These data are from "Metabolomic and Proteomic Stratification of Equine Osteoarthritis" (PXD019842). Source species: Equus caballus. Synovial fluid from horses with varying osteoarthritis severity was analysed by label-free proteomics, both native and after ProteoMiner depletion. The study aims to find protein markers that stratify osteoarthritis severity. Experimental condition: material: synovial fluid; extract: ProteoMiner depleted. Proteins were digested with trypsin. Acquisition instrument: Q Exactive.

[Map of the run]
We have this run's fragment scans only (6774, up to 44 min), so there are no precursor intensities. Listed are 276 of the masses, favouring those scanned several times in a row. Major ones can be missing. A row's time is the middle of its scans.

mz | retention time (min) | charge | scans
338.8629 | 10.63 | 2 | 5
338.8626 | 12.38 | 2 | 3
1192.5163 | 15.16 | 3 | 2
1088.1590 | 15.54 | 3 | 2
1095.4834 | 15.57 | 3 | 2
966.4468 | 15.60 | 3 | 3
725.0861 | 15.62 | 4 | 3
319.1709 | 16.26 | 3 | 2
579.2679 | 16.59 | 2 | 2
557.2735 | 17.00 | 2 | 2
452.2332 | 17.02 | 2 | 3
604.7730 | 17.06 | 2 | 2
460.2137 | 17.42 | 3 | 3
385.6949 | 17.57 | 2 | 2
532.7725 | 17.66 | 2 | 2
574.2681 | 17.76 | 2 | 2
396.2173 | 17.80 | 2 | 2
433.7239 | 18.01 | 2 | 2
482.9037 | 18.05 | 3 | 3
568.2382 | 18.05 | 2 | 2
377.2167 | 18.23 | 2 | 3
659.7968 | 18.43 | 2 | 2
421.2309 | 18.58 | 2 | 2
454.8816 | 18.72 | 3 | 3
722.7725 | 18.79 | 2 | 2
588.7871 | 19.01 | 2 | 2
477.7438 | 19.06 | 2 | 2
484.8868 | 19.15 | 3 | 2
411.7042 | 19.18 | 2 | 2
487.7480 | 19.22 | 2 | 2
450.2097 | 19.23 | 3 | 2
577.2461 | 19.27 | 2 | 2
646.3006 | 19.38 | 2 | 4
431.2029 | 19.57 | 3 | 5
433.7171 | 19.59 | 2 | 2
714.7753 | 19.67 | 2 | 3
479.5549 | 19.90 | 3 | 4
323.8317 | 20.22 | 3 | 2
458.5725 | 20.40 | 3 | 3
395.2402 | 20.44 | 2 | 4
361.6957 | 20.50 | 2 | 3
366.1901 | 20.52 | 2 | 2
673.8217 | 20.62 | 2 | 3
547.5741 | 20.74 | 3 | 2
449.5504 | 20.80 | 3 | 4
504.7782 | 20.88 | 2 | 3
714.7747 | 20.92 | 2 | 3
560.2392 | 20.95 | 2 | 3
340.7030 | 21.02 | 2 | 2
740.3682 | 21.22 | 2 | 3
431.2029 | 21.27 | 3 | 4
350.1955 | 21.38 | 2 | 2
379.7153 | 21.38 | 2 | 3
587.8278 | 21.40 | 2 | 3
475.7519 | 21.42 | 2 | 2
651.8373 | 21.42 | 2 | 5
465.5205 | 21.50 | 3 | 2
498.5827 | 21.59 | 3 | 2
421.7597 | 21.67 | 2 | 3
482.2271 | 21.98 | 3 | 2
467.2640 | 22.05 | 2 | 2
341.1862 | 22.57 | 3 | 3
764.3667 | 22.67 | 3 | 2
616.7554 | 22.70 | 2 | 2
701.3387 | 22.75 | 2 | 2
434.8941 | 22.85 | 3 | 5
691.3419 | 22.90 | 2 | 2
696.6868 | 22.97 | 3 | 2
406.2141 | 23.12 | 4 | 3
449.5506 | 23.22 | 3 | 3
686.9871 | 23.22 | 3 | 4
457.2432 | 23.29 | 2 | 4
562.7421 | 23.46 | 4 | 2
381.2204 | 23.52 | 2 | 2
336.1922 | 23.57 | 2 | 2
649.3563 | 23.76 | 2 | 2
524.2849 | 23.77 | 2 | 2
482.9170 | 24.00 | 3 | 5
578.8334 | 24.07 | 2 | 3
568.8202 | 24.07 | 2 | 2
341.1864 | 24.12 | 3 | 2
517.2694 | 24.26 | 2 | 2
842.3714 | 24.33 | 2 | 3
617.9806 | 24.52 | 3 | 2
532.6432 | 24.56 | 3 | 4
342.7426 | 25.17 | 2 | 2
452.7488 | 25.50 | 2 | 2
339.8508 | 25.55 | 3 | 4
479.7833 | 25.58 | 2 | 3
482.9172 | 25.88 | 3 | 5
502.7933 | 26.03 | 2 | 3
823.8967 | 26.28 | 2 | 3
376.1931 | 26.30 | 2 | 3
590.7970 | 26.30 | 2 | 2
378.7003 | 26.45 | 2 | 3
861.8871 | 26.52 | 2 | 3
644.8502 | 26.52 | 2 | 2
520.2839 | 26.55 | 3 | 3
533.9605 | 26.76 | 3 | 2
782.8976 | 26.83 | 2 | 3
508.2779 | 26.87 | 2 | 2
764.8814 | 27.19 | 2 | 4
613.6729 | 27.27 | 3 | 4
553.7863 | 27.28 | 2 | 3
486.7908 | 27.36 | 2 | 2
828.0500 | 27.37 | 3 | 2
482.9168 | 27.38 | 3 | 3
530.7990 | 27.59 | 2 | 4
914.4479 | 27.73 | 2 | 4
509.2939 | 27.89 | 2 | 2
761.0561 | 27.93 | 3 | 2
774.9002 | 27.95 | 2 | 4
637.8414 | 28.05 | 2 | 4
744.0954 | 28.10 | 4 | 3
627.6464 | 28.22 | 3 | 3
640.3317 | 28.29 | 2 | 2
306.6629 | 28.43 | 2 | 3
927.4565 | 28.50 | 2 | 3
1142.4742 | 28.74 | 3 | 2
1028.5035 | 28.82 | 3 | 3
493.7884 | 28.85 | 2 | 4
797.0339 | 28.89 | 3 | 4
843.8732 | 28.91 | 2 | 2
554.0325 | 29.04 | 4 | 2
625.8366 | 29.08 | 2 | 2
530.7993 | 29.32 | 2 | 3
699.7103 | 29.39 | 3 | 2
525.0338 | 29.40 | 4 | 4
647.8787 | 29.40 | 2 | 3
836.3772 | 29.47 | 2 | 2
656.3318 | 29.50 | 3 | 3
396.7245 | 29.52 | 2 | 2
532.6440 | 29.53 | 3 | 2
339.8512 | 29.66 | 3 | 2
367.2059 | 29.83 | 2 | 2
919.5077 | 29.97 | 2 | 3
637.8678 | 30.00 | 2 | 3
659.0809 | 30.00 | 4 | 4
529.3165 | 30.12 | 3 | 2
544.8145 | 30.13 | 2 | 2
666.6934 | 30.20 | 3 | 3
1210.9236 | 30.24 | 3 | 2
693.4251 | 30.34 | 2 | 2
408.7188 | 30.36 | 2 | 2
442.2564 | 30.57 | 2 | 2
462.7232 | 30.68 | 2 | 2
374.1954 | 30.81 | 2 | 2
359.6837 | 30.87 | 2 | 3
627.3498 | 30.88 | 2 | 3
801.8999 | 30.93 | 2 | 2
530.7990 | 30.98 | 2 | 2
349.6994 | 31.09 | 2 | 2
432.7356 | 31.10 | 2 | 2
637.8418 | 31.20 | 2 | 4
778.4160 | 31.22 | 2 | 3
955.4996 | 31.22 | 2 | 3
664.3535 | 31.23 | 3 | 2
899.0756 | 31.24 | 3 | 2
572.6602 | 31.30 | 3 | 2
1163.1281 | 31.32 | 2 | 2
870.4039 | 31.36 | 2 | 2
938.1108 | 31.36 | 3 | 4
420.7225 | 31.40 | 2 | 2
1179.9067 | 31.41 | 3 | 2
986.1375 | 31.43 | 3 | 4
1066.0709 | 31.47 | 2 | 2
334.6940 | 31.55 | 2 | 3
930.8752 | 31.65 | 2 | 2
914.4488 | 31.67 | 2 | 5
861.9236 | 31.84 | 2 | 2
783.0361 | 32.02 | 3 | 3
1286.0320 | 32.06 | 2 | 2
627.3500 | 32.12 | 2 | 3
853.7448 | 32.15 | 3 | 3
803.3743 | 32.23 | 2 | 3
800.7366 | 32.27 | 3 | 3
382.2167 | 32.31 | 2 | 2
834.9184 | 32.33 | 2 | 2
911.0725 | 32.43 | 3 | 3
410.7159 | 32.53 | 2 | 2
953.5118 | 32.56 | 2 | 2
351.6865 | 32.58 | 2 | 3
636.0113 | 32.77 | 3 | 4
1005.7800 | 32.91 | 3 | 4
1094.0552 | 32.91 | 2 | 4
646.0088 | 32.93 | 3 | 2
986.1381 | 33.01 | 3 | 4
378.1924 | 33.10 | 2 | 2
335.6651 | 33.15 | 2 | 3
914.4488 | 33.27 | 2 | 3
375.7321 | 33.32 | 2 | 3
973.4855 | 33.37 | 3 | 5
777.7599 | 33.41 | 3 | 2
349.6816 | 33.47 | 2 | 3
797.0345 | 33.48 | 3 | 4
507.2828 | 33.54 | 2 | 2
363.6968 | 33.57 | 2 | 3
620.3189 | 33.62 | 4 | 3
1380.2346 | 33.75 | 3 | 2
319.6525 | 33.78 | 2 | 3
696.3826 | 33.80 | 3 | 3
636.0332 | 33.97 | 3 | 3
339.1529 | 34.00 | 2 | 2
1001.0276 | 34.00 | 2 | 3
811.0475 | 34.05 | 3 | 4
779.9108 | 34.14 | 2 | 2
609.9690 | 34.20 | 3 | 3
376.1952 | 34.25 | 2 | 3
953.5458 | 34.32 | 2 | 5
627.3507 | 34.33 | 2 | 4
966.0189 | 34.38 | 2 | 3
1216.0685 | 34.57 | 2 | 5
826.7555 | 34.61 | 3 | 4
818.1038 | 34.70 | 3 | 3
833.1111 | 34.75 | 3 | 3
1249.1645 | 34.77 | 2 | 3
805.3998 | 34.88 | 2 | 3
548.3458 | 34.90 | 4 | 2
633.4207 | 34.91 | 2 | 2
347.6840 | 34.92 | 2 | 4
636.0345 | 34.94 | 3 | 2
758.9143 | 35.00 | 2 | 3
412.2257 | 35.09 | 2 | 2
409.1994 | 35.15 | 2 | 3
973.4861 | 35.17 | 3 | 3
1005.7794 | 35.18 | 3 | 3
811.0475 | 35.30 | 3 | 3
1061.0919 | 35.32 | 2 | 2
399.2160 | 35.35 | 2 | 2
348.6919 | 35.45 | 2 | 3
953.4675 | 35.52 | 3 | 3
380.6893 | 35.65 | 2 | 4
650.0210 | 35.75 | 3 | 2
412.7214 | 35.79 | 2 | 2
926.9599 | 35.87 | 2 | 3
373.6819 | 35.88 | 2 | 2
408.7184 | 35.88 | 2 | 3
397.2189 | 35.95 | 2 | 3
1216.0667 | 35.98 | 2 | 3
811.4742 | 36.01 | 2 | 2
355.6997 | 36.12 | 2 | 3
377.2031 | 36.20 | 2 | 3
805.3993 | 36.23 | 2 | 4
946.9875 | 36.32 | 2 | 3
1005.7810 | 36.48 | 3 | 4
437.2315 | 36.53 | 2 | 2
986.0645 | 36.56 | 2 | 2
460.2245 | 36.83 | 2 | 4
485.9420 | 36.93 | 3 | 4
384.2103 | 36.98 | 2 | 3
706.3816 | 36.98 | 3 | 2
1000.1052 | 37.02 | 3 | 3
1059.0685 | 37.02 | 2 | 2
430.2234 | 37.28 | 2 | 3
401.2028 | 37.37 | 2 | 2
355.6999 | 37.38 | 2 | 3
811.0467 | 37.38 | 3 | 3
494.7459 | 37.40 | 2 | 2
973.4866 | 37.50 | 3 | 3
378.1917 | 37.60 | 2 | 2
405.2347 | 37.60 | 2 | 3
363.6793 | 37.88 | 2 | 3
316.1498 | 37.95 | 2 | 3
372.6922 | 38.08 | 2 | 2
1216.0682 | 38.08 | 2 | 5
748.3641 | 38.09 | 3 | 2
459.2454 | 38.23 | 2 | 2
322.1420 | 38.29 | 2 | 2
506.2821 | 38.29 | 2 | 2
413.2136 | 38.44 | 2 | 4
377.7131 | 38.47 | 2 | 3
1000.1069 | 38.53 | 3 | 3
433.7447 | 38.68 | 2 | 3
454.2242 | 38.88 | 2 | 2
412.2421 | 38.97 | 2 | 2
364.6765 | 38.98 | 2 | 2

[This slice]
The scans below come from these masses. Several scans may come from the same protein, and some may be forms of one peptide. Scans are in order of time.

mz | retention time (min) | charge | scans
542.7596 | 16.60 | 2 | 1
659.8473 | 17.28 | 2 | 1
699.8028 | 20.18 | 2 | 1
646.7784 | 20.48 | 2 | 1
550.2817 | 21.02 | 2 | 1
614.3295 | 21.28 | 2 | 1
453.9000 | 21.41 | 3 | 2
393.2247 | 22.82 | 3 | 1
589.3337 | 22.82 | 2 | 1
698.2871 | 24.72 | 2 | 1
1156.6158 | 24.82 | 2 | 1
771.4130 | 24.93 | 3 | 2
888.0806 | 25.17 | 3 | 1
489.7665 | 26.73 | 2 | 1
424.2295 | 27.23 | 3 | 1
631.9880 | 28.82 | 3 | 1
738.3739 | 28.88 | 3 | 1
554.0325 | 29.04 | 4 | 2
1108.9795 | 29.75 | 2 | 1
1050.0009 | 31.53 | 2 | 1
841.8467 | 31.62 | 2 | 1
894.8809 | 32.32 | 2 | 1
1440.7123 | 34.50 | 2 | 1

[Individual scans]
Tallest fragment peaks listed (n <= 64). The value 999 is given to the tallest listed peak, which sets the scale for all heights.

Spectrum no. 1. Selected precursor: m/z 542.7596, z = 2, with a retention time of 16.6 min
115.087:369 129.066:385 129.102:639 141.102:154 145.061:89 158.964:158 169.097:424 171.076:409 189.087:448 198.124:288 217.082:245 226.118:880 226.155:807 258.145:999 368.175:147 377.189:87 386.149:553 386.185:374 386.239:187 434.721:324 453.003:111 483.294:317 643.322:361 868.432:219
Fragment assignments: 258.145 [y3] | 386.239 [y4] | 483.294 [y5] | 643.322 [y6] | 868.432 [y8] | 434.721 [y8²⁺] | 217.082 [b2] | 189.087 [a2] | 386.149 [internal PQC[+57.0215]] | 386.185 [internal C[+57.0215]PK]
First choice: TDPQC[+57.0215]PKPAA
Reliability: 0.99

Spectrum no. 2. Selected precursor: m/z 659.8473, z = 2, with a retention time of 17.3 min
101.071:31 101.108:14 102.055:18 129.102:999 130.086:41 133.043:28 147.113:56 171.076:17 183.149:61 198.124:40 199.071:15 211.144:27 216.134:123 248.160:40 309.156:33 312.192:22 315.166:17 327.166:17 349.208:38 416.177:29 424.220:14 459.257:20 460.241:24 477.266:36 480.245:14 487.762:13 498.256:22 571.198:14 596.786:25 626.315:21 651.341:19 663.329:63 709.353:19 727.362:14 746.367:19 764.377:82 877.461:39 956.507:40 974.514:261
Fragment assignments: 147.113 [y1] | 248.160 [y2] | 349.208 [y3] | 477.266 [y4] | 663.329 [y6] | 764.377 [y7] | 877.461 [y8] | 974.514 [y9] | 487.762 [y9²⁺] | 129.102 [y1-H2O] | 130.086 [y1-NH3] | 459.257 [y4-H2O] | 460.241 [y4-NH3] | 746.367 [y7-H2O] | 956.507 [y9-H2O] | 199.071 [b2-H2O] | 327.166 [b3-H2O] | 424.220 [b4-H2O] | 102.055 [a1] | 312.192 [internal PLT] | 416.177 [internal TGEQ] | 498.256 [internal PLTGE] | 626.315 [internal PLTGEQ] | 101.071 [Q immonium] | 101.108 [K immonium]
First choice: ESKPLTGEQTTK
Reliability: 0.99

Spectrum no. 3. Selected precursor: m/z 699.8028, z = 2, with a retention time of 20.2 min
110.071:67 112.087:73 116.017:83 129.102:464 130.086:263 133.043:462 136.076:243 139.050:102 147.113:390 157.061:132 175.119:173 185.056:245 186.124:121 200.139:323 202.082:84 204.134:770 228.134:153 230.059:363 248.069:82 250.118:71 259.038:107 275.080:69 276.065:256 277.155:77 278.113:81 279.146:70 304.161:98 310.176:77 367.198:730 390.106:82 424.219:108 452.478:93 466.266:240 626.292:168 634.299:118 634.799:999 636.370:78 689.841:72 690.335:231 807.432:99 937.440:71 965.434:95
Fragment assignments: 147.113 [y1] | 204.134 [y2] | 367.198 [y3] | 466.266 [y4] | 636.370 [y6] | 807.432 [y8] | 276.065 [b2] | 390.106 [b3] | 129.102 [y1-H2O] | 130.086 [y1-NH3] | 186.124 [y2-H2O] | 310.176 [y6-NH3²⁺] | 133.043 [a1] | 248.069 [a2] | 202.082 [internal NS] | 136.076 [Y immonium]
First choice: C[+57.0215]DNSDGNGLVYGK
Reliability: 0.99

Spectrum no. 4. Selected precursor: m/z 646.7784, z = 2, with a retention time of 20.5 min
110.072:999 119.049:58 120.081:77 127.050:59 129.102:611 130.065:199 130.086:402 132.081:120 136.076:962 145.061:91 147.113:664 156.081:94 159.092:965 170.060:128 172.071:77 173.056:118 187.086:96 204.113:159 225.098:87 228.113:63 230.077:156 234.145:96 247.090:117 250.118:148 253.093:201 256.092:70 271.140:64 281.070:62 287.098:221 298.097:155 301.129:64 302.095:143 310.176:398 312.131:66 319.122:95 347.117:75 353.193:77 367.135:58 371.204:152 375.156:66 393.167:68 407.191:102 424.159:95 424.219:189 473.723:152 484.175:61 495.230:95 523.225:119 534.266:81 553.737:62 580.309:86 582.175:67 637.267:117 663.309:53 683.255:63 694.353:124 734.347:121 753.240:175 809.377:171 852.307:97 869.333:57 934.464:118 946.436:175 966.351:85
Fragment assignments: 147.113 [y1] | 310.176 [y2] | 424.219 [y3] | 580.309 [y5] | 694.353 [y6] | 809.377 [y7] | 946.436 [y8] | 473.723 [y8²⁺] | 553.737 [y9²⁺] | 347.117 [b2] | 484.175 [b3] | 869.333 [b7] | 129.102 [y1-H2O] | 130.086 [y1-NH3] | 407.191 [y3-NH3] | 753.240 [b6-NH3] | 852.307 [b7-NH3] | 966.351 [b8-NH3] | 319.122 [a2] | 172.071 [internal NG] | 225.098 [internal HD-CO] | 253.093 [internal HD] | 271.140 [internal NGV] | 298.097 [internal C[+57.0215]H] | 367.135 [internal HDN] | 424.159 [internal HDNG] | 110.072 [H immonium] | 136.076 [Y immonium] | 159.092 [W immonium]
First choice: WC[+57.0215]HDNGVNYK
Reliability: 0.99
Probable co-eluting peptide: DGGGASLAEYHSK (2+), giving 173.056 [b2] | 230.077 [b3] | 234.145 [y2] | 287.098 [b4] | 371.204 [y3] | 534.266 [y4] | 663.309 [y5] | 734.347 [y6] | 934.464 [y8]

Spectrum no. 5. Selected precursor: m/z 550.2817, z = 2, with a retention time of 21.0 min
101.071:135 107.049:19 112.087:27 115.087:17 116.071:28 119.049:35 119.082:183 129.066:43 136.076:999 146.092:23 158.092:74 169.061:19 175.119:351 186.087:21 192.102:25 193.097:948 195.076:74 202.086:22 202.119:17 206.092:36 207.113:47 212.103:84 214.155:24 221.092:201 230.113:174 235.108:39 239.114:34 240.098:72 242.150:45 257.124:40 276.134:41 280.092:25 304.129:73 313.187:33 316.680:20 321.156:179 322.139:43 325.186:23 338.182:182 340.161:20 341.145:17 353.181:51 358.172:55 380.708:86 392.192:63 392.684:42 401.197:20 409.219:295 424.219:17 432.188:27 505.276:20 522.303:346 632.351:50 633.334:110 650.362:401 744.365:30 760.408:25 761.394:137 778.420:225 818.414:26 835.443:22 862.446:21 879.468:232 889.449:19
Fragment assignments: 175.119 [y1] | 338.182 [y2] | 409.219 [y3] | 522.303 [y4] | 650.362 [y5] | 778.420 [y6] | 879.468 [y7] | 221.092 [b2] | 322.139 [b3] | 158.092 [y1-NH3] | 321.156 [y2-NH3] | 392.192 [y3-NH3] | 505.276 [y4-NH3] | 633.334 [y5-NH3] | 761.394 [y6-NH3] | 862.446 [y7-NH3] | 304.129 [b3-H2O] | 432.188 [b4-H2O] | 744.365 [b7-H2O] | 193.097 [a2] | 202.119 [internal TQ-CO] | 207.113 [internal AY-CO] | 212.103 [internal TQ-H2O] | 214.155 [internal QL-CO] | 230.113 [internal TQ] | 235.108 [internal AY] | 242.150 [internal QL] | 257.124 [internal QQ] | 313.187 [internal QLA] | 340.161 [internal TQQ-H2O] | 358.172 [internal TQQ] | 101.071 [Q immonium] | 112.087 [R-NH3 immonium] | 136.076 [Y immonium]
First choice: GYTQQLAYR
Reliability: 0.99

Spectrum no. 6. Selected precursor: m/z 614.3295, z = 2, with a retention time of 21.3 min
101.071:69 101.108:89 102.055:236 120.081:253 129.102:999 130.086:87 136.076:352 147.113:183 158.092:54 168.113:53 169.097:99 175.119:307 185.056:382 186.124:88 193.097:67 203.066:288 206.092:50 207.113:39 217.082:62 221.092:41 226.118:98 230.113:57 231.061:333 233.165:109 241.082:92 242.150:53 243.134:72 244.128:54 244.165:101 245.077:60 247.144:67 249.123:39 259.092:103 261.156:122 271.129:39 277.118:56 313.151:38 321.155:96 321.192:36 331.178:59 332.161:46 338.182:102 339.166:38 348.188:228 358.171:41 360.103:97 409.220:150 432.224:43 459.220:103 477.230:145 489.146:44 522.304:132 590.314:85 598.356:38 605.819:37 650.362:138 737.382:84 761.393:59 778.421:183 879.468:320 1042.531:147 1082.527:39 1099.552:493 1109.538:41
Compared with scan 5, the neutral mass is about 128.10 Da heavier. Shared peaks include scan 5's y1, y2, y3, y4, y5, y6 and y7.
Fragment assignments: 175.119 [y1] | 338.182 [y2] | 409.220 [y3] | 522.304 [y4] | 650.362 [y5] | 778.421 [y6] | 879.468 [y7] | 1042.531 [y8] | 1099.552 [y9] | 186.124 [b2] | 158.092 [y1-NH3] | 321.155 [y2-NH3] | 761.393 [y6-NH3] | 1082.527 [y9-NH3] | 168.113 [b2-H2O] | 169.097 [b2-NH3] | 331.178 [b3-H2O] | 332.161 [b3-NH3] | 432.224 [b4-H2O] | 101.108 [a1] | 321.192 [a3] | 605.819 [prec-NH3²⁺] | 358.171 [internal TQQ] | 101.071 [Q immonium] | 136.076 [Y immonium]
First choice: KGYTQQLAYR
Reliability: 0.99
Probable co-eluting peptide: DDEEFIESNK (2+), giving 147.113 [y1] | 231.061 [b2] | 261.156 [y2] | 348.188 [y3] | 360.103 [b3] | 477.230 [y4] | 489.146 [b4] | 590.314 [y5] | 737.382 [y6]

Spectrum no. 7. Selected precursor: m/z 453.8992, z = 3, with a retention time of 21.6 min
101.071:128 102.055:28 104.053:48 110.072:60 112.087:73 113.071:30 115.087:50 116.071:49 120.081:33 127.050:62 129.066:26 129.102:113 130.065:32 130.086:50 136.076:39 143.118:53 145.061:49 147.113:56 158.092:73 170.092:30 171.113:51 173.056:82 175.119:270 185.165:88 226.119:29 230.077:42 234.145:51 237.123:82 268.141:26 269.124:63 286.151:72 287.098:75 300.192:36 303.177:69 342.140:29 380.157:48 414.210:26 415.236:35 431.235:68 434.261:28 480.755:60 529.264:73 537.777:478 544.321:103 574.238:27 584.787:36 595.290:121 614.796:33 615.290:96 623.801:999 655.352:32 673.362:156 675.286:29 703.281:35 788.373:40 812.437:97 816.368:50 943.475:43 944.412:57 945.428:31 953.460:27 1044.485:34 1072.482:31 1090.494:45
Fragment assignments: 175.119 [y1] | 303.177 [y2] | 431.235 [y3] | 544.321 [y4] | 673.362 [y5] | 415.236 [y6²⁺] | 480.755 [y7²⁺] | 537.777 [y8²⁺] | 595.290 [y9²⁺] | 623.801 [y10²⁺] | 171.113 [b2] | 816.368 [b7] | 158.092 [y1-NH3] | 286.151 [y2-NH3] | 414.210 [y3-NH3] | 655.352 [y5-H2O] | 812.437 [y6-NH3] | 943.475 [y7-NH3] | 614.796 [y10-H2O²⁺] | 615.290 [y10-NH3²⁺] | 143.118 [a2] | 788.373 [a7] | 145.061 [internal GD-CO] | 173.056 [internal GD] | 230.077 [internal DN] | 287.098 [internal GDN] | 101.071 [Q immonium] | 102.055 [E immonium] | 104.053 [M immonium] | 112.087 [R-NH3 immonium]
First choice: IGDNMRELQQR
Reliability: 0.99

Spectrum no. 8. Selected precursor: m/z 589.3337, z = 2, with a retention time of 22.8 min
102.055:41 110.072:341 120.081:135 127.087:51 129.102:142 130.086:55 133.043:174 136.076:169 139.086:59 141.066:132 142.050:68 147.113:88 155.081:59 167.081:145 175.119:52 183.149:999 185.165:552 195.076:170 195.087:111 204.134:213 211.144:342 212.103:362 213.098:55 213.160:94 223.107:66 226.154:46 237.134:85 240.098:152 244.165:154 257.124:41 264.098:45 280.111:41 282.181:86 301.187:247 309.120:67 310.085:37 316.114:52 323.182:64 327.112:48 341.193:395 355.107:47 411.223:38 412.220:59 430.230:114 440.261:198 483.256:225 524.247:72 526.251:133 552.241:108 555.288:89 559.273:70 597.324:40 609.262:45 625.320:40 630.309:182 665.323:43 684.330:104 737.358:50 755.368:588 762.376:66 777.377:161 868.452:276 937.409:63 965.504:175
Fragment assignments: 147.113 [y1] | 204.134 [y2] | 341.193 [y3] | 440.261 [y4] | 555.288 [y5] | 684.330 [y6] | 755.368 [y7] | 868.452 [y8] | 965.504 [y9] | 483.256 [y9²⁺] | 213.160 [b2] | 129.102 [y1-H2O] | 130.086 [y1-NH3] | 323.182 [y3-H2O] | 737.358 [y7-H2O] | 185.165 [a2] | 282.181 [internal PLA] | 316.114 [internal AED] | 411.223 [internal PLAE] | 526.251 [internal PLAED] | 625.320 [internal PLAEDV] | 102.055 [E immonium] | 110.072 [H immonium]
First choice: LVPLAEDVHGK
Reliability: 0.99

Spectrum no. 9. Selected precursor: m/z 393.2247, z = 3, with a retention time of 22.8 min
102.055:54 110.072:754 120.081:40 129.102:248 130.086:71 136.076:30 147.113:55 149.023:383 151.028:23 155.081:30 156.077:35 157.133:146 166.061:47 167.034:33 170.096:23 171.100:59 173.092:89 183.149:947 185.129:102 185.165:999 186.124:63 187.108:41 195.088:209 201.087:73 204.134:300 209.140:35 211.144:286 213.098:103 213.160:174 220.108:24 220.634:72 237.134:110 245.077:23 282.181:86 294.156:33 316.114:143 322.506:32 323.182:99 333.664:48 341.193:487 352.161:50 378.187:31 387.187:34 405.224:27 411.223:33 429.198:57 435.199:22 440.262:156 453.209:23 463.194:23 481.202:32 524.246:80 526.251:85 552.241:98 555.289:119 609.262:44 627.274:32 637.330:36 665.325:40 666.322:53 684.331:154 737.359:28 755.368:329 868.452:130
The same neutral mass as scan 8, in a different charge state and at about the same time. Shared peaks include scan 8's y1, y2, y3, y4, y5, y6, y7 and y8.
Fragment assignments: 147.113 [y1] | 204.134 [y2] | 341.193 [y3] | 171.100 [y3²⁺] | 440.262 [y4] | 220.634 [y4²⁺] | 555.289 [y5] | 684.331 [y6] | 755.368 [y7] | 378.187 [y7²⁺] | 868.452 [y8] | 322.506 [y9³⁺] | 213.160 [b2] | 129.102 [y1-H2O] | 130.086 [y1-NH3] | 186.124 [y2-H2O] | 187.108 [y2-NH3] | 323.182 [y3-H2O] | 666.322 [y6-H2O] | 333.664 [y6-H2O²⁺] | 737.359 [y7-H2O] | 185.165 [a2] | 157.133 [internal LA-CO] | 173.092 [internal AE-CO] | 183.149 [internal PL-CO] | 185.129 [internal LA] | 195.088 [internal HG] | 201.087 [internal AE] | 209.140 [internal VH-CO] | 211.144 [internal PL] | 237.134 [internal VH] | 245.077 [internal ED] | 282.181 [internal PLA] | 294.156 [internal VHG] | 316.114 [internal AED] | 352.161 [internal DVH] | 411.223 [internal PLAE] | 429.198 [internal LAED] | 481.202 [internal EDVH] | 526.251 [internal PLAED] | 102.055 [E immonium] | 110.072 [H immonium]
First choice: LVPLAEDVHGK
Reliability: 0.99

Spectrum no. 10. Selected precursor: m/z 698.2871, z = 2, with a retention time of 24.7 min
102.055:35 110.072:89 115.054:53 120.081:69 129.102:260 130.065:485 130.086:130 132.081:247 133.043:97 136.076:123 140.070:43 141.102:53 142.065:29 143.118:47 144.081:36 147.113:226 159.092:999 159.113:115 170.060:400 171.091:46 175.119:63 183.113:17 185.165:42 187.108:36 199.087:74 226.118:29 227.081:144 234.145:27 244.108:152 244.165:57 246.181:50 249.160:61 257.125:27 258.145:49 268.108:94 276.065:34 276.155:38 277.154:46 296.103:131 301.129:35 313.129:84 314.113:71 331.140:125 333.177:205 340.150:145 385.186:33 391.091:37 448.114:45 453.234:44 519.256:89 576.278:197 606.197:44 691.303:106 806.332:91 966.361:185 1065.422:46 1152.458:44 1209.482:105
Fragment assignments: 147.113 [y1] | 276.155 [y2] | 333.177 [y3] | 519.256 [y4] | 576.278 [y5] | 691.303 [y6] | 806.332 [y7] | 966.361 [y8] | 1065.422 [y9] | 1152.458 [y10] | 1209.482 [y11] | 244.108 [b2] | 331.140 [b3] | 129.102 [y1-H2O] | 130.086 [y1-NH3] | 258.145 [y2-H2O] | 313.129 [b3-H2O] | 159.113 [internal SV-CO] | 187.108 [internal SV] | 276.065 [internal C[+57.0215]D] | 301.129 [internal GWG] | 391.091 [internal C[+57.0215]DD] | 448.114 [internal C[+57.0215]DDG] | 102.055 [E immonium] | 133.043 [C(cam) immonium] | 159.092 [W immonium]
First choice: WGSVC[+57.0215]DDGWGEK
Reliability: 0.99

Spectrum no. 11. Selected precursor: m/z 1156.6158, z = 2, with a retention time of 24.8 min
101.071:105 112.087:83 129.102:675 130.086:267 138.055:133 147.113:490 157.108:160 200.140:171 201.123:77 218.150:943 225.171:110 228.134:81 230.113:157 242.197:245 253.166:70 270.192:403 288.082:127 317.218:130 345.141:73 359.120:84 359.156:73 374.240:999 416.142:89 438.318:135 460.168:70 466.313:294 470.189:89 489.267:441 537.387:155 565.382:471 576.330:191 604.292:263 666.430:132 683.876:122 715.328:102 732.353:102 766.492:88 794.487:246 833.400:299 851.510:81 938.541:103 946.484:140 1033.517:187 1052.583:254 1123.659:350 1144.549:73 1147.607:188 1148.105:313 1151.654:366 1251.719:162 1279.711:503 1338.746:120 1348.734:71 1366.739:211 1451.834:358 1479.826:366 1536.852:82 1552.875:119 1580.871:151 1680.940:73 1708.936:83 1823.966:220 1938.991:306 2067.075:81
Fragment assignments: 147.113 [y1] | 218.150 [y2] | 317.218 [y3] | 374.240 [y4] | 489.267 [y5] | 604.292 [y6] | 732.353 [y7] | 833.400 [y8] | 946.484 [y9] | 1033.517 [y10] | 270.192 [b2] | 466.313 [b4] | 565.382 [b5] | 666.430 [b6] | 794.487 [b7] | 851.510 [b8] | 938.541 [b9] | 1052.583 [b10] | 1151.654 [b11] | 576.330 [b11²⁺] | 1279.711 [b12] | 1366.739 [b13] | 683.876 [b13²⁺] | 1479.826 [b14] | 1580.871 [b15] | 1708.936 [b16] | 1823.966 [b17] | 1938.991 [b18] | 129.102 [y1-H2O] | 130.086 [y1-NH3] | 200.140 [y2-H2O] | 201.123 [y2-NH3] | 715.328 [y7-NH3] | 1144.549 [y11-NH3] | 253.166 [b2-NH3] | 1348.734 [b13-H2O] | 242.197 [a2] | 438.318 [a4] | 537.387 [a5] | 766.492 [a7] | 1123.659 [a11] | 1251.719 [a12] | 1338.746 [a13] | 1451.834 [a14] | 1552.875 [a15] | 1680.940 [a16] | 1147.607 [prec-H2O²⁺] | 1148.105 [prec-NH3²⁺] | 228.134 [internal VQ] | 230.113 [internal TQ] | 288.082 [internal DDG] | 345.141 [internal TQD] | 359.120 [internal QDD] | 416.142 [internal QDDG] | 460.168 [internal TQDD] | 101.071 [Q immonium] | 112.087 [R-NH3 immonium]
First choice: RIPVVTQGSNVQSLTQDDGVAK
Reliability: 0.99

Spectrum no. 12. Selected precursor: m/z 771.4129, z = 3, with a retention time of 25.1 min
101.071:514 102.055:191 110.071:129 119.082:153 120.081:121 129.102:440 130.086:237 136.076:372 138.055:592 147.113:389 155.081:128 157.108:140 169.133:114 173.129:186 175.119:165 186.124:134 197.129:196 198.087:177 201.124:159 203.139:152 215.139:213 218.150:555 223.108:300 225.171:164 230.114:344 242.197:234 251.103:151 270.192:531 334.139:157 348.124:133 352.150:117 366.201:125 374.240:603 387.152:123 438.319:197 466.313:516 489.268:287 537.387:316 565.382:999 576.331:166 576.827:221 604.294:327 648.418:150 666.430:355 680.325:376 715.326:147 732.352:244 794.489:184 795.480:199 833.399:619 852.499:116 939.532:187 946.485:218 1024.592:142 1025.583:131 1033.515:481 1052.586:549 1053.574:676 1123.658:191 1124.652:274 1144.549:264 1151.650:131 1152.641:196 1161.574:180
The same neutral mass as scan 11, at another charge and at about the same time. Shared peaks include scan 11's y2, y4, y5, y6, y7, y8, y9 and y10.
Fragment assignments: 147.113 [y1] | 218.150 [y2] | 374.240 [y4] | 489.268 [y5] | 604.294 [y6] | 732.352 [y7] | 833.399 [y8] | 946.485 [y9] | 1033.515 [y10] | 1161.574 [y11] | 270.192 [b2] | 466.313 [b4] | 565.382 [b5] | 666.430 [b6] | 794.489 [b7] | 1052.586 [b10] | 1151.650 [b11] | 576.331 [b11²⁺] | 129.102 [y1-H2O] | 130.086 [y1-NH3] | 201.124 [y2-NH3] | 715.326 [y7-NH3] | 1144.549 [y11-NH3] | 175.119 [b3-H2O²⁺] | 648.418 [b6-H2O] | 242.197 [a2] | 438.319 [a4] | 537.387 [a5] | 1024.592 [a10] | 1123.658 [a11] | 169.133 [internal PV-CO] | 197.129 [internal PV] | 215.139 [internal LT] | 230.114 [internal TQ] | 387.152 [internal DDGV] | 101.071 [Q immonium] | 576.827 [b11²⁺ M+1]
First choice: RIPVVTQGSNVQSLTQDDGVAK
Reliability: 0.99

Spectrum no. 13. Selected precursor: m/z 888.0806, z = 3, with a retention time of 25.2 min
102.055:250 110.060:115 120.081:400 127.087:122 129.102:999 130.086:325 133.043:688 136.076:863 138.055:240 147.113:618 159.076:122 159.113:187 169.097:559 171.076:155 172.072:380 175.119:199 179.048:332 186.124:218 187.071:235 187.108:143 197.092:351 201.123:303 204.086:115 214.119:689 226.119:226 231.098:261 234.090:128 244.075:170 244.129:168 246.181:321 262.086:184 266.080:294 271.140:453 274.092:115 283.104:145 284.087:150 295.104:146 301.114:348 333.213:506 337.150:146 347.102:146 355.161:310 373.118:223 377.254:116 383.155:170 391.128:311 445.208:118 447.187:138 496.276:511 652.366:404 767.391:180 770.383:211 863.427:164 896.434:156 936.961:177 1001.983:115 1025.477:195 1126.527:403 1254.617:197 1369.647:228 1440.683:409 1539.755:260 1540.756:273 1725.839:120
Fragment assignments: 147.113 [y1] | 246.181 [y2] | 333.213 [y3] | 496.276 [y4] | 652.366 [y6] | 767.391 [y7] | 896.434 [y8] | 1025.477 [y9] | 1126.527 [y10] | 1254.617 [y11] | 1369.647 [y12] | 1440.683 [y13] | 1539.755 [y14] | 770.383 [y14²⁺] | 1725.839 [y16] | 863.427 [y16²⁺] | 936.961 [y17²⁺] | 214.119 [b2] | 271.140 [b3] | 129.102 [y1-H2O] | 130.086 [y1-NH3] | 197.092 [b2-NH3] | 383.155 [b4-NH3] | 186.124 [a2] | 159.076 [internal GE-CO] | 159.113 [internal SV-CO] | 169.097 [internal SV-H2O] | 172.072 [internal NG] | 187.071 [internal GE] | 187.108 [internal SV] | 231.098 [internal TE] | 234.090 [internal C[+57.0215]T-CO] | 244.075 [internal C[+57.0215]T-H2O] | 244.129 [internal DK] | 262.086 [internal C[+57.0215]T] | 283.104 [internal NGE-H2O] | 301.114 [internal NGE] | 347.102 [internal GEC[+57.0215]] | 373.118 [internal EC[+57.0215]T-H2O] | 391.128 [internal EC[+57.0215]T] | 102.055 [E immonium] | 120.081 [F immonium] | 133.043 [C(cam) immonium] | 136.076 [Y immonium] | 1540.756 [y14 M+1]
First choice: VNGEC[+57.0215]TEFSVVADKTEEDGVYSVK
Reliability: 0.99

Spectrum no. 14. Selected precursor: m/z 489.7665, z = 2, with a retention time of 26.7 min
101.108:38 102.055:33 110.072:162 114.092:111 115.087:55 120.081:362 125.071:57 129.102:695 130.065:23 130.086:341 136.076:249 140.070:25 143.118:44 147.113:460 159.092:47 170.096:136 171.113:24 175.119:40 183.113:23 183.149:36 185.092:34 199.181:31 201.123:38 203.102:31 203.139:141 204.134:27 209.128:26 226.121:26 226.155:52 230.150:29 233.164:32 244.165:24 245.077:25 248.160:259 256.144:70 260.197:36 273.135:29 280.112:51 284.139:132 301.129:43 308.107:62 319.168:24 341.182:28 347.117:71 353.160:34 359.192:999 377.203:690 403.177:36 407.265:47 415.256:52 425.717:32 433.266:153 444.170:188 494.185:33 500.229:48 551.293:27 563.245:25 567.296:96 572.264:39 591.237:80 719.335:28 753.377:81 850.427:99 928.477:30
Fragment assignments: 147.113 [y1] | 260.197 [y2] | 407.265 [y3] | 567.296 [y4] | 753.377 [y5] | 850.427 [y6] | 425.717 [y6²⁺] | 226.155 [b2] | 572.264 [b4] | 719.335 [b5] | 129.102 [y1-H2O] | 130.086 [y1-NH3] | 209.128 [b2-NH3] | 101.108 [a1] | 444.170 [internal PWC[+57.0215]] | 494.185 [internal WC[+57.0215]F] | 591.237 [internal PWC[+57.0215]F] | 120.081 [F immonium] | 159.092 [W immonium]
First choice: KPWC[+57.0215]FIK
Reliability: 0.99

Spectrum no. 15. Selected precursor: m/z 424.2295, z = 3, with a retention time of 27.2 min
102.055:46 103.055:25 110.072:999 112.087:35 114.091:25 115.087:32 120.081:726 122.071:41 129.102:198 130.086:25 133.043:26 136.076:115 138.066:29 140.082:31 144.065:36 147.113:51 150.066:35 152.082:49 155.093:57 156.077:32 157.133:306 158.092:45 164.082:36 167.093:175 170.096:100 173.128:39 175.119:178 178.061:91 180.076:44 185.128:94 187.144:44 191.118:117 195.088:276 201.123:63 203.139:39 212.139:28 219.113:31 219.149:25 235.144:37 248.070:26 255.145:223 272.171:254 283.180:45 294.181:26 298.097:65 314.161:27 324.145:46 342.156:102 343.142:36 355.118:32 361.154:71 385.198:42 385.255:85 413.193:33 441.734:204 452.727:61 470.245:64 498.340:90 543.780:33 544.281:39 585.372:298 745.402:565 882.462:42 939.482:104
Fragment assignments: 175.119 [y1] | 272.171 [y2] | 385.255 [y3] | 498.340 [y4] | 585.372 [y5] | 745.402 [y6] | 882.462 [y7] | 441.734 [y7²⁺] | 939.482 [y8] | 470.245 [y8²⁺] | 543.780 [y9²⁺] | 185.128 [b2] | 158.092 [y1-NH3] | 255.145 [y2-NH3] | 157.133 [a2] | 167.093 [internal GH-CO] | 173.128 [internal SL-CO] | 191.118 [internal AF-CO] | 195.088 [internal GH] | 201.123 [internal SL] | 219.113 [internal AF] | 248.070 [internal C[+57.0215]S] | 298.097 [internal HC[+57.0215]] | 342.156 [internal FGH] | 343.142 [internal C[+57.0215]SL-H2O] | 355.118 [internal GHC[+57.0215]] | 361.154 [internal C[+57.0215]SL] | 413.193 [internal AFGH] | 110.072 [H immonium] | 112.087 [R-NH3 immonium] | 120.081 [F immonium] | 133.043 [C(cam) immonium] | 544.281 [y9²⁺ M+1]
First choice: LAFGHC[+57.0215]SLLPR
Reliability: 0.99

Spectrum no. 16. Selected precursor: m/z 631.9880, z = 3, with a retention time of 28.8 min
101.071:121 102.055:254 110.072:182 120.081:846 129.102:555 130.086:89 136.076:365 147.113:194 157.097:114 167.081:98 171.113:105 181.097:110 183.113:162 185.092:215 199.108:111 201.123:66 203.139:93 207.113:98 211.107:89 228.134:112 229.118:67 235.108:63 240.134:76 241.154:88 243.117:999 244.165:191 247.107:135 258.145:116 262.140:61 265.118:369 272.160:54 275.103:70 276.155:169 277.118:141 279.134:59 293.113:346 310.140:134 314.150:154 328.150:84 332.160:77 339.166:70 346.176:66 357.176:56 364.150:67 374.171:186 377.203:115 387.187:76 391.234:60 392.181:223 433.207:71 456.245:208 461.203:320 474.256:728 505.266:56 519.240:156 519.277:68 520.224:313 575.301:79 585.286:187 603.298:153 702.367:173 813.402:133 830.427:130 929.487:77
Fragment assignments: 147.113 [y1] | 276.155 [y2] | 377.203 [y3] | 474.256 [y4] | 603.298 [y5] | 702.367 [y6] | 830.427 [y7] | 929.487 [y8] | 293.113 [b2] | 392.181 [b3] | 505.266 [b4] | 129.102 [y1-H2O] | 130.086 [y1-NH3] | 258.145 [y2-H2O] | 456.245 [y4-H2O] | 229.118 [y4-NH3²⁺] | 585.286 [y5-H2O] | 813.402 [y7-NH3] | 275.103 [b2-H2O] | 374.171 [b3-H2O] | 102.055 [a1] | 265.118 [a2] | 157.097 [internal PS-CO] | 167.081 [internal PS-H2O] | 171.113 [internal PT-CO] | 181.097 [internal PT-H2O] | 185.092 [internal PS] | 199.108 [internal PT] | 207.113 [internal SF-CO] | 228.134 [internal VQ] | 235.108 [internal SF] | 277.118 [internal FE] | 310.140 [internal EPT-H2O] | 314.150 [internal PSF-H2O] | 328.150 [internal EPT] | 332.160 [internal PSF] | 339.166 [internal EVQ-H2O] | 357.176 [internal EVQ] | 364.150 [internal SFE] | 461.203 [internal PSFE] | 101.071 [Q immonium] | 120.081 [F immonium] | 136.076 [Y immonium]
First choice: EYVLPSFEVQVEPTEK
Reliability: 0.99

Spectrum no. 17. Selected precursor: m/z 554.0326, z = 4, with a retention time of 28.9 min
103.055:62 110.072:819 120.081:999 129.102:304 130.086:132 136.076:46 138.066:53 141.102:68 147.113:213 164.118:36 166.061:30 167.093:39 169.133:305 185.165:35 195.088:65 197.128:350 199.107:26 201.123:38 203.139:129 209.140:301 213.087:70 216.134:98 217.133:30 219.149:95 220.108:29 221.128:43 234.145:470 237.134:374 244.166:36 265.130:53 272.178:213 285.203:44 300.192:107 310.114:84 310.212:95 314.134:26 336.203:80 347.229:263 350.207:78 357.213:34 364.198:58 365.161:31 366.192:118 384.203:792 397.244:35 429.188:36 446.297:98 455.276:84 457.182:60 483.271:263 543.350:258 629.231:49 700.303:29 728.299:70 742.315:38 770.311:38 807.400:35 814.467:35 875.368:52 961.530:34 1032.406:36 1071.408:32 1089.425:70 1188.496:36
Fragment assignments: 147.113 [y1] | 234.145 [y2] | 347.229 [y3] | 446.297 [y4] | 543.350 [y5] | 272.178 [y5²⁺] | 814.467 [y8] | 961.530 [y9] | 384.203 [b3] | 483.271 [b4] | 129.102 [y1-H2O] | 130.086 [y1-NH3] | 216.134 [y2-H2O] | 366.192 [b3-H2O] | 219.149 [a2] | 455.276 [a4] | 167.093 [internal GH-CO] | 169.133 [internal VP-CO] | 195.088 [internal GH] | 197.128 [internal VP] | 201.123 [internal IS] | 209.140 [internal VH-CO] | 213.087 [internal PD] | 237.134 [internal VH] | 300.192 [internal VIS] | 310.114 [internal DGH] | 310.212 [internal PVI] | 314.134 [internal PDT] | 336.203 [internal VHV] | 397.244 [internal PVIS] | 457.182 [internal FDGH] | 110.072 [H immonium] | 120.081 [F immonium]
First choice: FVHVPDTFDGHFDGVPVISK
Reliability: 0.90

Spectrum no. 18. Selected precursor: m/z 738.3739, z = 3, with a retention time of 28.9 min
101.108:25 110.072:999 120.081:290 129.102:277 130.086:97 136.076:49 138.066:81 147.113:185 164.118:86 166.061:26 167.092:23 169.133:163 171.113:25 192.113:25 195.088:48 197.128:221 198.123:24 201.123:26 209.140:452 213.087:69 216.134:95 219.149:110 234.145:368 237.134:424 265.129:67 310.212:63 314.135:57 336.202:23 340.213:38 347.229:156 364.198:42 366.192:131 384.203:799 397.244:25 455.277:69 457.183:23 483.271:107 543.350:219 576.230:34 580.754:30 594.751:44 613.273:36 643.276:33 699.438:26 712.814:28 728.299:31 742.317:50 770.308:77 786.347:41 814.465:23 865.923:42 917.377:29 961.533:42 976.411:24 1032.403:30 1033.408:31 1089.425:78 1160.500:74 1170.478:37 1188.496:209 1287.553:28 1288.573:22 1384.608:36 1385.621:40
The same neutral mass as scan 17, in a different charge state and at about the same time. The peaks in common include that scan's b3, b4, y1, y2, y3, y5, y8 and y9.
Fragment assignments: 147.113 [y1] | 234.145 [y2] | 347.229 [y3] | 543.350 [y5] | 699.438 [y7] | 814.465 [y8] | 961.533 [y9] | 865.923 [y16²⁺] | 384.203 [b3] | 483.271 [b4] | 786.347 [b14²⁺] | 129.102 [y1-H2O] | 130.086 [y1-NH3] | 216.134 [y2-H2O] | 366.192 [b3-H2O] | 219.149 [a2] | 455.277 [a4] | 167.092 [internal GH-CO] | 169.133 [internal VP-CO] | 195.088 [internal GH] | 197.128 [internal VP] | 201.123 [internal IS] | 209.140 [internal VH-CO] | 213.087 [internal PD] | 237.134 [internal VH] | 310.212 [internal PVI] | 314.135 [internal PDT] | 336.202 [internal VHV] | 397.244 [internal PVIS] | 457.183 [internal FDGH] | 576.230 [internal PDTFD] | 101.108 [K immonium] | 110.072 [H immonium] | 120.081 [F immonium]
First choice: FVHVPDTFDGHFDGVPVISK
Reliability: 0.99

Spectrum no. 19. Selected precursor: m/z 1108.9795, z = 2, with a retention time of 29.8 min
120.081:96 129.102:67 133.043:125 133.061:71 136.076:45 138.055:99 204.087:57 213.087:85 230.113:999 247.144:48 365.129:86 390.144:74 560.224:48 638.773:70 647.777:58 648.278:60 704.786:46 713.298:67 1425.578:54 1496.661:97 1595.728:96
Fragment assignments: 133.061 [y1] | 230.113 [y2] | 390.144 [y3] | 560.224 [b4] | 647.777 [b11²⁺] | 1425.578 [b12] | 713.298 [b12²⁺] | 213.087 [y2-NH3] | 638.773 [b11-H2O²⁺] | 704.786 [b12-NH3²⁺] | 247.144 [internal VF] | 365.129 [internal FGC[+57.0215]] | 120.081 [F immonium] | 133.043 [C(cam) immonium] | 648.278 [b11²⁺ M+1]
First choice: QC[+57.0215]RDLGSFSENMVVFGC[+57.0215]PN
Reliability: 0.90

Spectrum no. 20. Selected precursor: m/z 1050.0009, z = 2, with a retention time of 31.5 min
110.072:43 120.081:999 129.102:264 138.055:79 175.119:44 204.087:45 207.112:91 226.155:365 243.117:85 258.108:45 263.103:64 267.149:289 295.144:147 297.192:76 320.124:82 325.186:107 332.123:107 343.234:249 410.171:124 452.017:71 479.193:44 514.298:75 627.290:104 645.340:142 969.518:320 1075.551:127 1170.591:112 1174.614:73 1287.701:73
Fragment assignments: 343.234 [y3] | 514.298 [y5] | 645.340 [y6] | 969.518 [y10] | 1170.591 [y12] | 295.144 [b2] | 410.171 [b3] | 479.193 [b4-H2O] | 267.149 [a2] | 226.155 [internal PK] | 263.103 [internal FD] | 320.124 [internal FGD] | 325.186 [internal PGAV] | 120.081 [F immonium]
First choice: FFDSFGDLSNPGAVMGNPKV
Reliability: 0.90

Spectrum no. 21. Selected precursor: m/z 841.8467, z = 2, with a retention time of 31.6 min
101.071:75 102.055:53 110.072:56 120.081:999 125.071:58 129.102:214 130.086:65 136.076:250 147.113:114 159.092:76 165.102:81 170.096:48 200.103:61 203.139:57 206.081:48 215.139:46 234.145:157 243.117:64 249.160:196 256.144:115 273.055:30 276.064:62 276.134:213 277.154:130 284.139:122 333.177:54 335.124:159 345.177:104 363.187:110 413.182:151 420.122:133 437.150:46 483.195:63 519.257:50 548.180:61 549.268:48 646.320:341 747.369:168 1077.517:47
Fragment assignments: 147.113 [y1] | 234.145 [y2] | 363.187 [y3] | 549.268 [y4] | 646.320 [y5] | 747.369 [y6] | 273.055 [b2] | 420.122 [b3] | 548.180 [b4] | 129.102 [y1-H2O] | 130.086 [y1-NH3] | 345.177 [y3-H2O] | 215.139 [internal IT] | 256.144 [internal PW-CO] | 276.064 [internal C[+57.0215]D] | 276.134 [internal FQ] | 284.139 [internal PW] | 413.182 [internal PWE] | 101.071 [Q immonium] | 102.055 [E immonium] | 120.081 [F immonium] | 159.092 [W immonium]
First choice: C[+39.9949]EFQC[+57.0215]DITPWESK
Reliability: 0.75

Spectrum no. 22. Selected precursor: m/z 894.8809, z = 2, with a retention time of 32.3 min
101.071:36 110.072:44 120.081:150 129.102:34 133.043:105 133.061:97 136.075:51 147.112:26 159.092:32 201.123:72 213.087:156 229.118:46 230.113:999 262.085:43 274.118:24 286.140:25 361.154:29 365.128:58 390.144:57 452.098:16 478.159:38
Against scan 19, this peptide measures about 428.20 Da lighter. The peaks in common include scan 19's y1, y2 and y3.
Fragment assignments: 133.061 [y1] | 230.113 [y2] | 390.144 [y3] | 229.118 [b2] | 286.140 [b3] | 213.087 [y2-NH3] | 201.123 [a2] | 262.085 [internal NM[+15.9949]] | 361.154 [internal NM[+15.9949]V] | 365.128 [internal FGC[+57.0215]] | 478.159 [internal SENM[+15.9949]] | 120.081 [F immonium] | 133.043 [C(cam) immonium]
First choice: DLGSFSENM[+15.9949]VVFGC[+57.0215]PN
Reliability: 0.90

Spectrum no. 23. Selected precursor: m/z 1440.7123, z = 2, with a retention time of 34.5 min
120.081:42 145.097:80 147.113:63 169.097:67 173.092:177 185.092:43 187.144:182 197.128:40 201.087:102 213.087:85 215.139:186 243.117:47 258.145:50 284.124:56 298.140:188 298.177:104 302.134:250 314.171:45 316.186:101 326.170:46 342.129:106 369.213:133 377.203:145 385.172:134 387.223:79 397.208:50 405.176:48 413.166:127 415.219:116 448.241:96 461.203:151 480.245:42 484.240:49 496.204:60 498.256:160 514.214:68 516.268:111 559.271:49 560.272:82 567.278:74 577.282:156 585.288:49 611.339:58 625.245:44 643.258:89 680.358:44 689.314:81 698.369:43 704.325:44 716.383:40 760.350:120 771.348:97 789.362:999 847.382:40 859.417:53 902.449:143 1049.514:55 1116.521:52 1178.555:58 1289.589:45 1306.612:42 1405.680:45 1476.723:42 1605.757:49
Fragment assignments: 147.113 [y1] | 377.203 [y3] | 448.241 [y4] | 577.282 [y5] | 789.362 [y7] | 902.449 [y8] | 1049.514 [y9] | 1178.555 [y10] | 1306.612 [y11] | 1405.680 [y12] | 1476.723 [y13] | 1605.757 [y14] | 215.139 [b2] | 316.186 [b3] | 387.223 [b4] | 516.268 [b5] | 716.383 [b7] | 258.145 [y2-H2O] | 559.271 [y5-H2O] | 771.348 [y7-H2O] | 1289.589 [y11-NH3] | 197.128 [b2-H2O] | 298.177 [b3-H2O] | 369.213 [b4-H2O] | 498.256 [b5-H2O] | 611.339 [b6-H2O] | 698.369 [b7-H2O] | 187.144 [a2] | 145.097 [internal TA-CO] | 169.097 [internal PA] | 173.092 [internal TA] | 185.092 [internal SP] | 201.087 [internal AE] | 213.087 [internal PD] | 284.124 [internal TAE-H2O] | 298.140 [internal PAE] | 302.134 [internal TAE] | 314.171 [internal AEL] | 326.170 [internal IPD] | 342.129 [internal PDE] | 385.172 [internal SPAE] | 405.176 [internal QEF] | 413.166 [internal PDEA] | 415.219 [internal ITAE] | 461.203 [internal PAEY] | 514.214 [internal PDEAT] | 560.272 [internal PAEYV] | 643.258 [internal PDEATE] | 689.314 [internal PAEYVE] | 120.081 [F immonium]
First choice: TITAELSPAEYVEAVQEFIPDEATEK
Reliability: 0.99

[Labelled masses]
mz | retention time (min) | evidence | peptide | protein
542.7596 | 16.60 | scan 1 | TDPQC[+57.0215]PKPAA | a variant or close relative of Complement C3 (A0A9L0RG95)
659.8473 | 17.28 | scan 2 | ESKPLTGEQTTK | FN1
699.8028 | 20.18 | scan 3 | C[+57.0215]DNSDGNGLVYGK | ITGBL1
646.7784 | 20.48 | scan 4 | WC[+57.0215]HDNGVNYK | FN1
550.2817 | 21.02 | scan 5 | GYTQQLAYR | Complement C3 (A0A9L0RG95)
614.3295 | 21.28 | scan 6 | KGYTQQLAYR | Complement C3 (A0A9L0RG95)
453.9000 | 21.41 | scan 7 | IGDNMRELQQR | APOA4
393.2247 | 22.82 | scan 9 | LVPLAEDVHGK | APOA4
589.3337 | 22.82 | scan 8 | LVPLAEDVHGK | APOA4
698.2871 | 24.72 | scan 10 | WGSVC[+57.0215]DDGWGEK | CD5L
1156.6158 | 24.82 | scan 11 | RIPVVTQGSNVQSLTQDDGVAK | Complement C3 (A0A9L0RG95)
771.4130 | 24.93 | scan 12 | RIPVVTQGSNVQSLTQDDGVAK | Complement C3 (A0A9L0RG95)
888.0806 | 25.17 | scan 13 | VNGEC[+57.0215]TEFSVVADKTEEDGVYSVK | Lipocalin/cytosolic fatty-acid binding domain-containing protein (A0A5F5PQP7)
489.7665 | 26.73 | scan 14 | KPWC[+57.0215]FIK | HABP2
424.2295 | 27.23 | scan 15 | LAFGHC[+57.0215]SLLPR | LATH
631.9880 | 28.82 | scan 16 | EYVLPSFEVQVEPTEK | Complement C3 (A0A9L0RG95)
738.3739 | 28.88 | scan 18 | FVHVPDTFDGHFDGVPVISK | ITIH2
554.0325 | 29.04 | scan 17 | FVHVPDTFDGHFDGVPVISK | ITIH2
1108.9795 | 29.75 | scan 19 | QC[+57.0215]RDLGSFSENMVVFGC[+57.0215]PN | a variant or close relative of Complement C3 (A0A9L0RG95)
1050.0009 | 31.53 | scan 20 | FFDSFGDLSNPGAVMGNPKV | HBB (or a close relative)
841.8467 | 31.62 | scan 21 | C[+39.9949]EFQC[+57.0215]DITPWESK (uncertain) | ITGBL1, if the peptide is right
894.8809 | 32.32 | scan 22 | DLGSFSENM[+15.9949]VVFGC[+57.0215]PN | Complement C3 (A0A9L0RG95)
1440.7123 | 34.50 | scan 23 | TITAELSPAEYVEAVQEFIPDEATEK | Secretoglobin family 2A member 2 (F6RVI6)

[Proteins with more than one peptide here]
- Scans 1, 5, 6, 11, 12, 16, 19 and 22: 7 peptides of Complement C3 (C3, A0A9L0RG95) or of its close relatives.
- Scans 2 and 4: 2 peptides of Fibronectin (FN1, Q28377). These scans cover residues 985-996 and 2341-2350 of its 2477 residues.
- Scans 7, 8 and 9: 2 peptides of Apolipoprotein A-IV (APOA4, A0A5F5PEE6). These scans cover residues 124-134 and 267-277 of its 381 residues.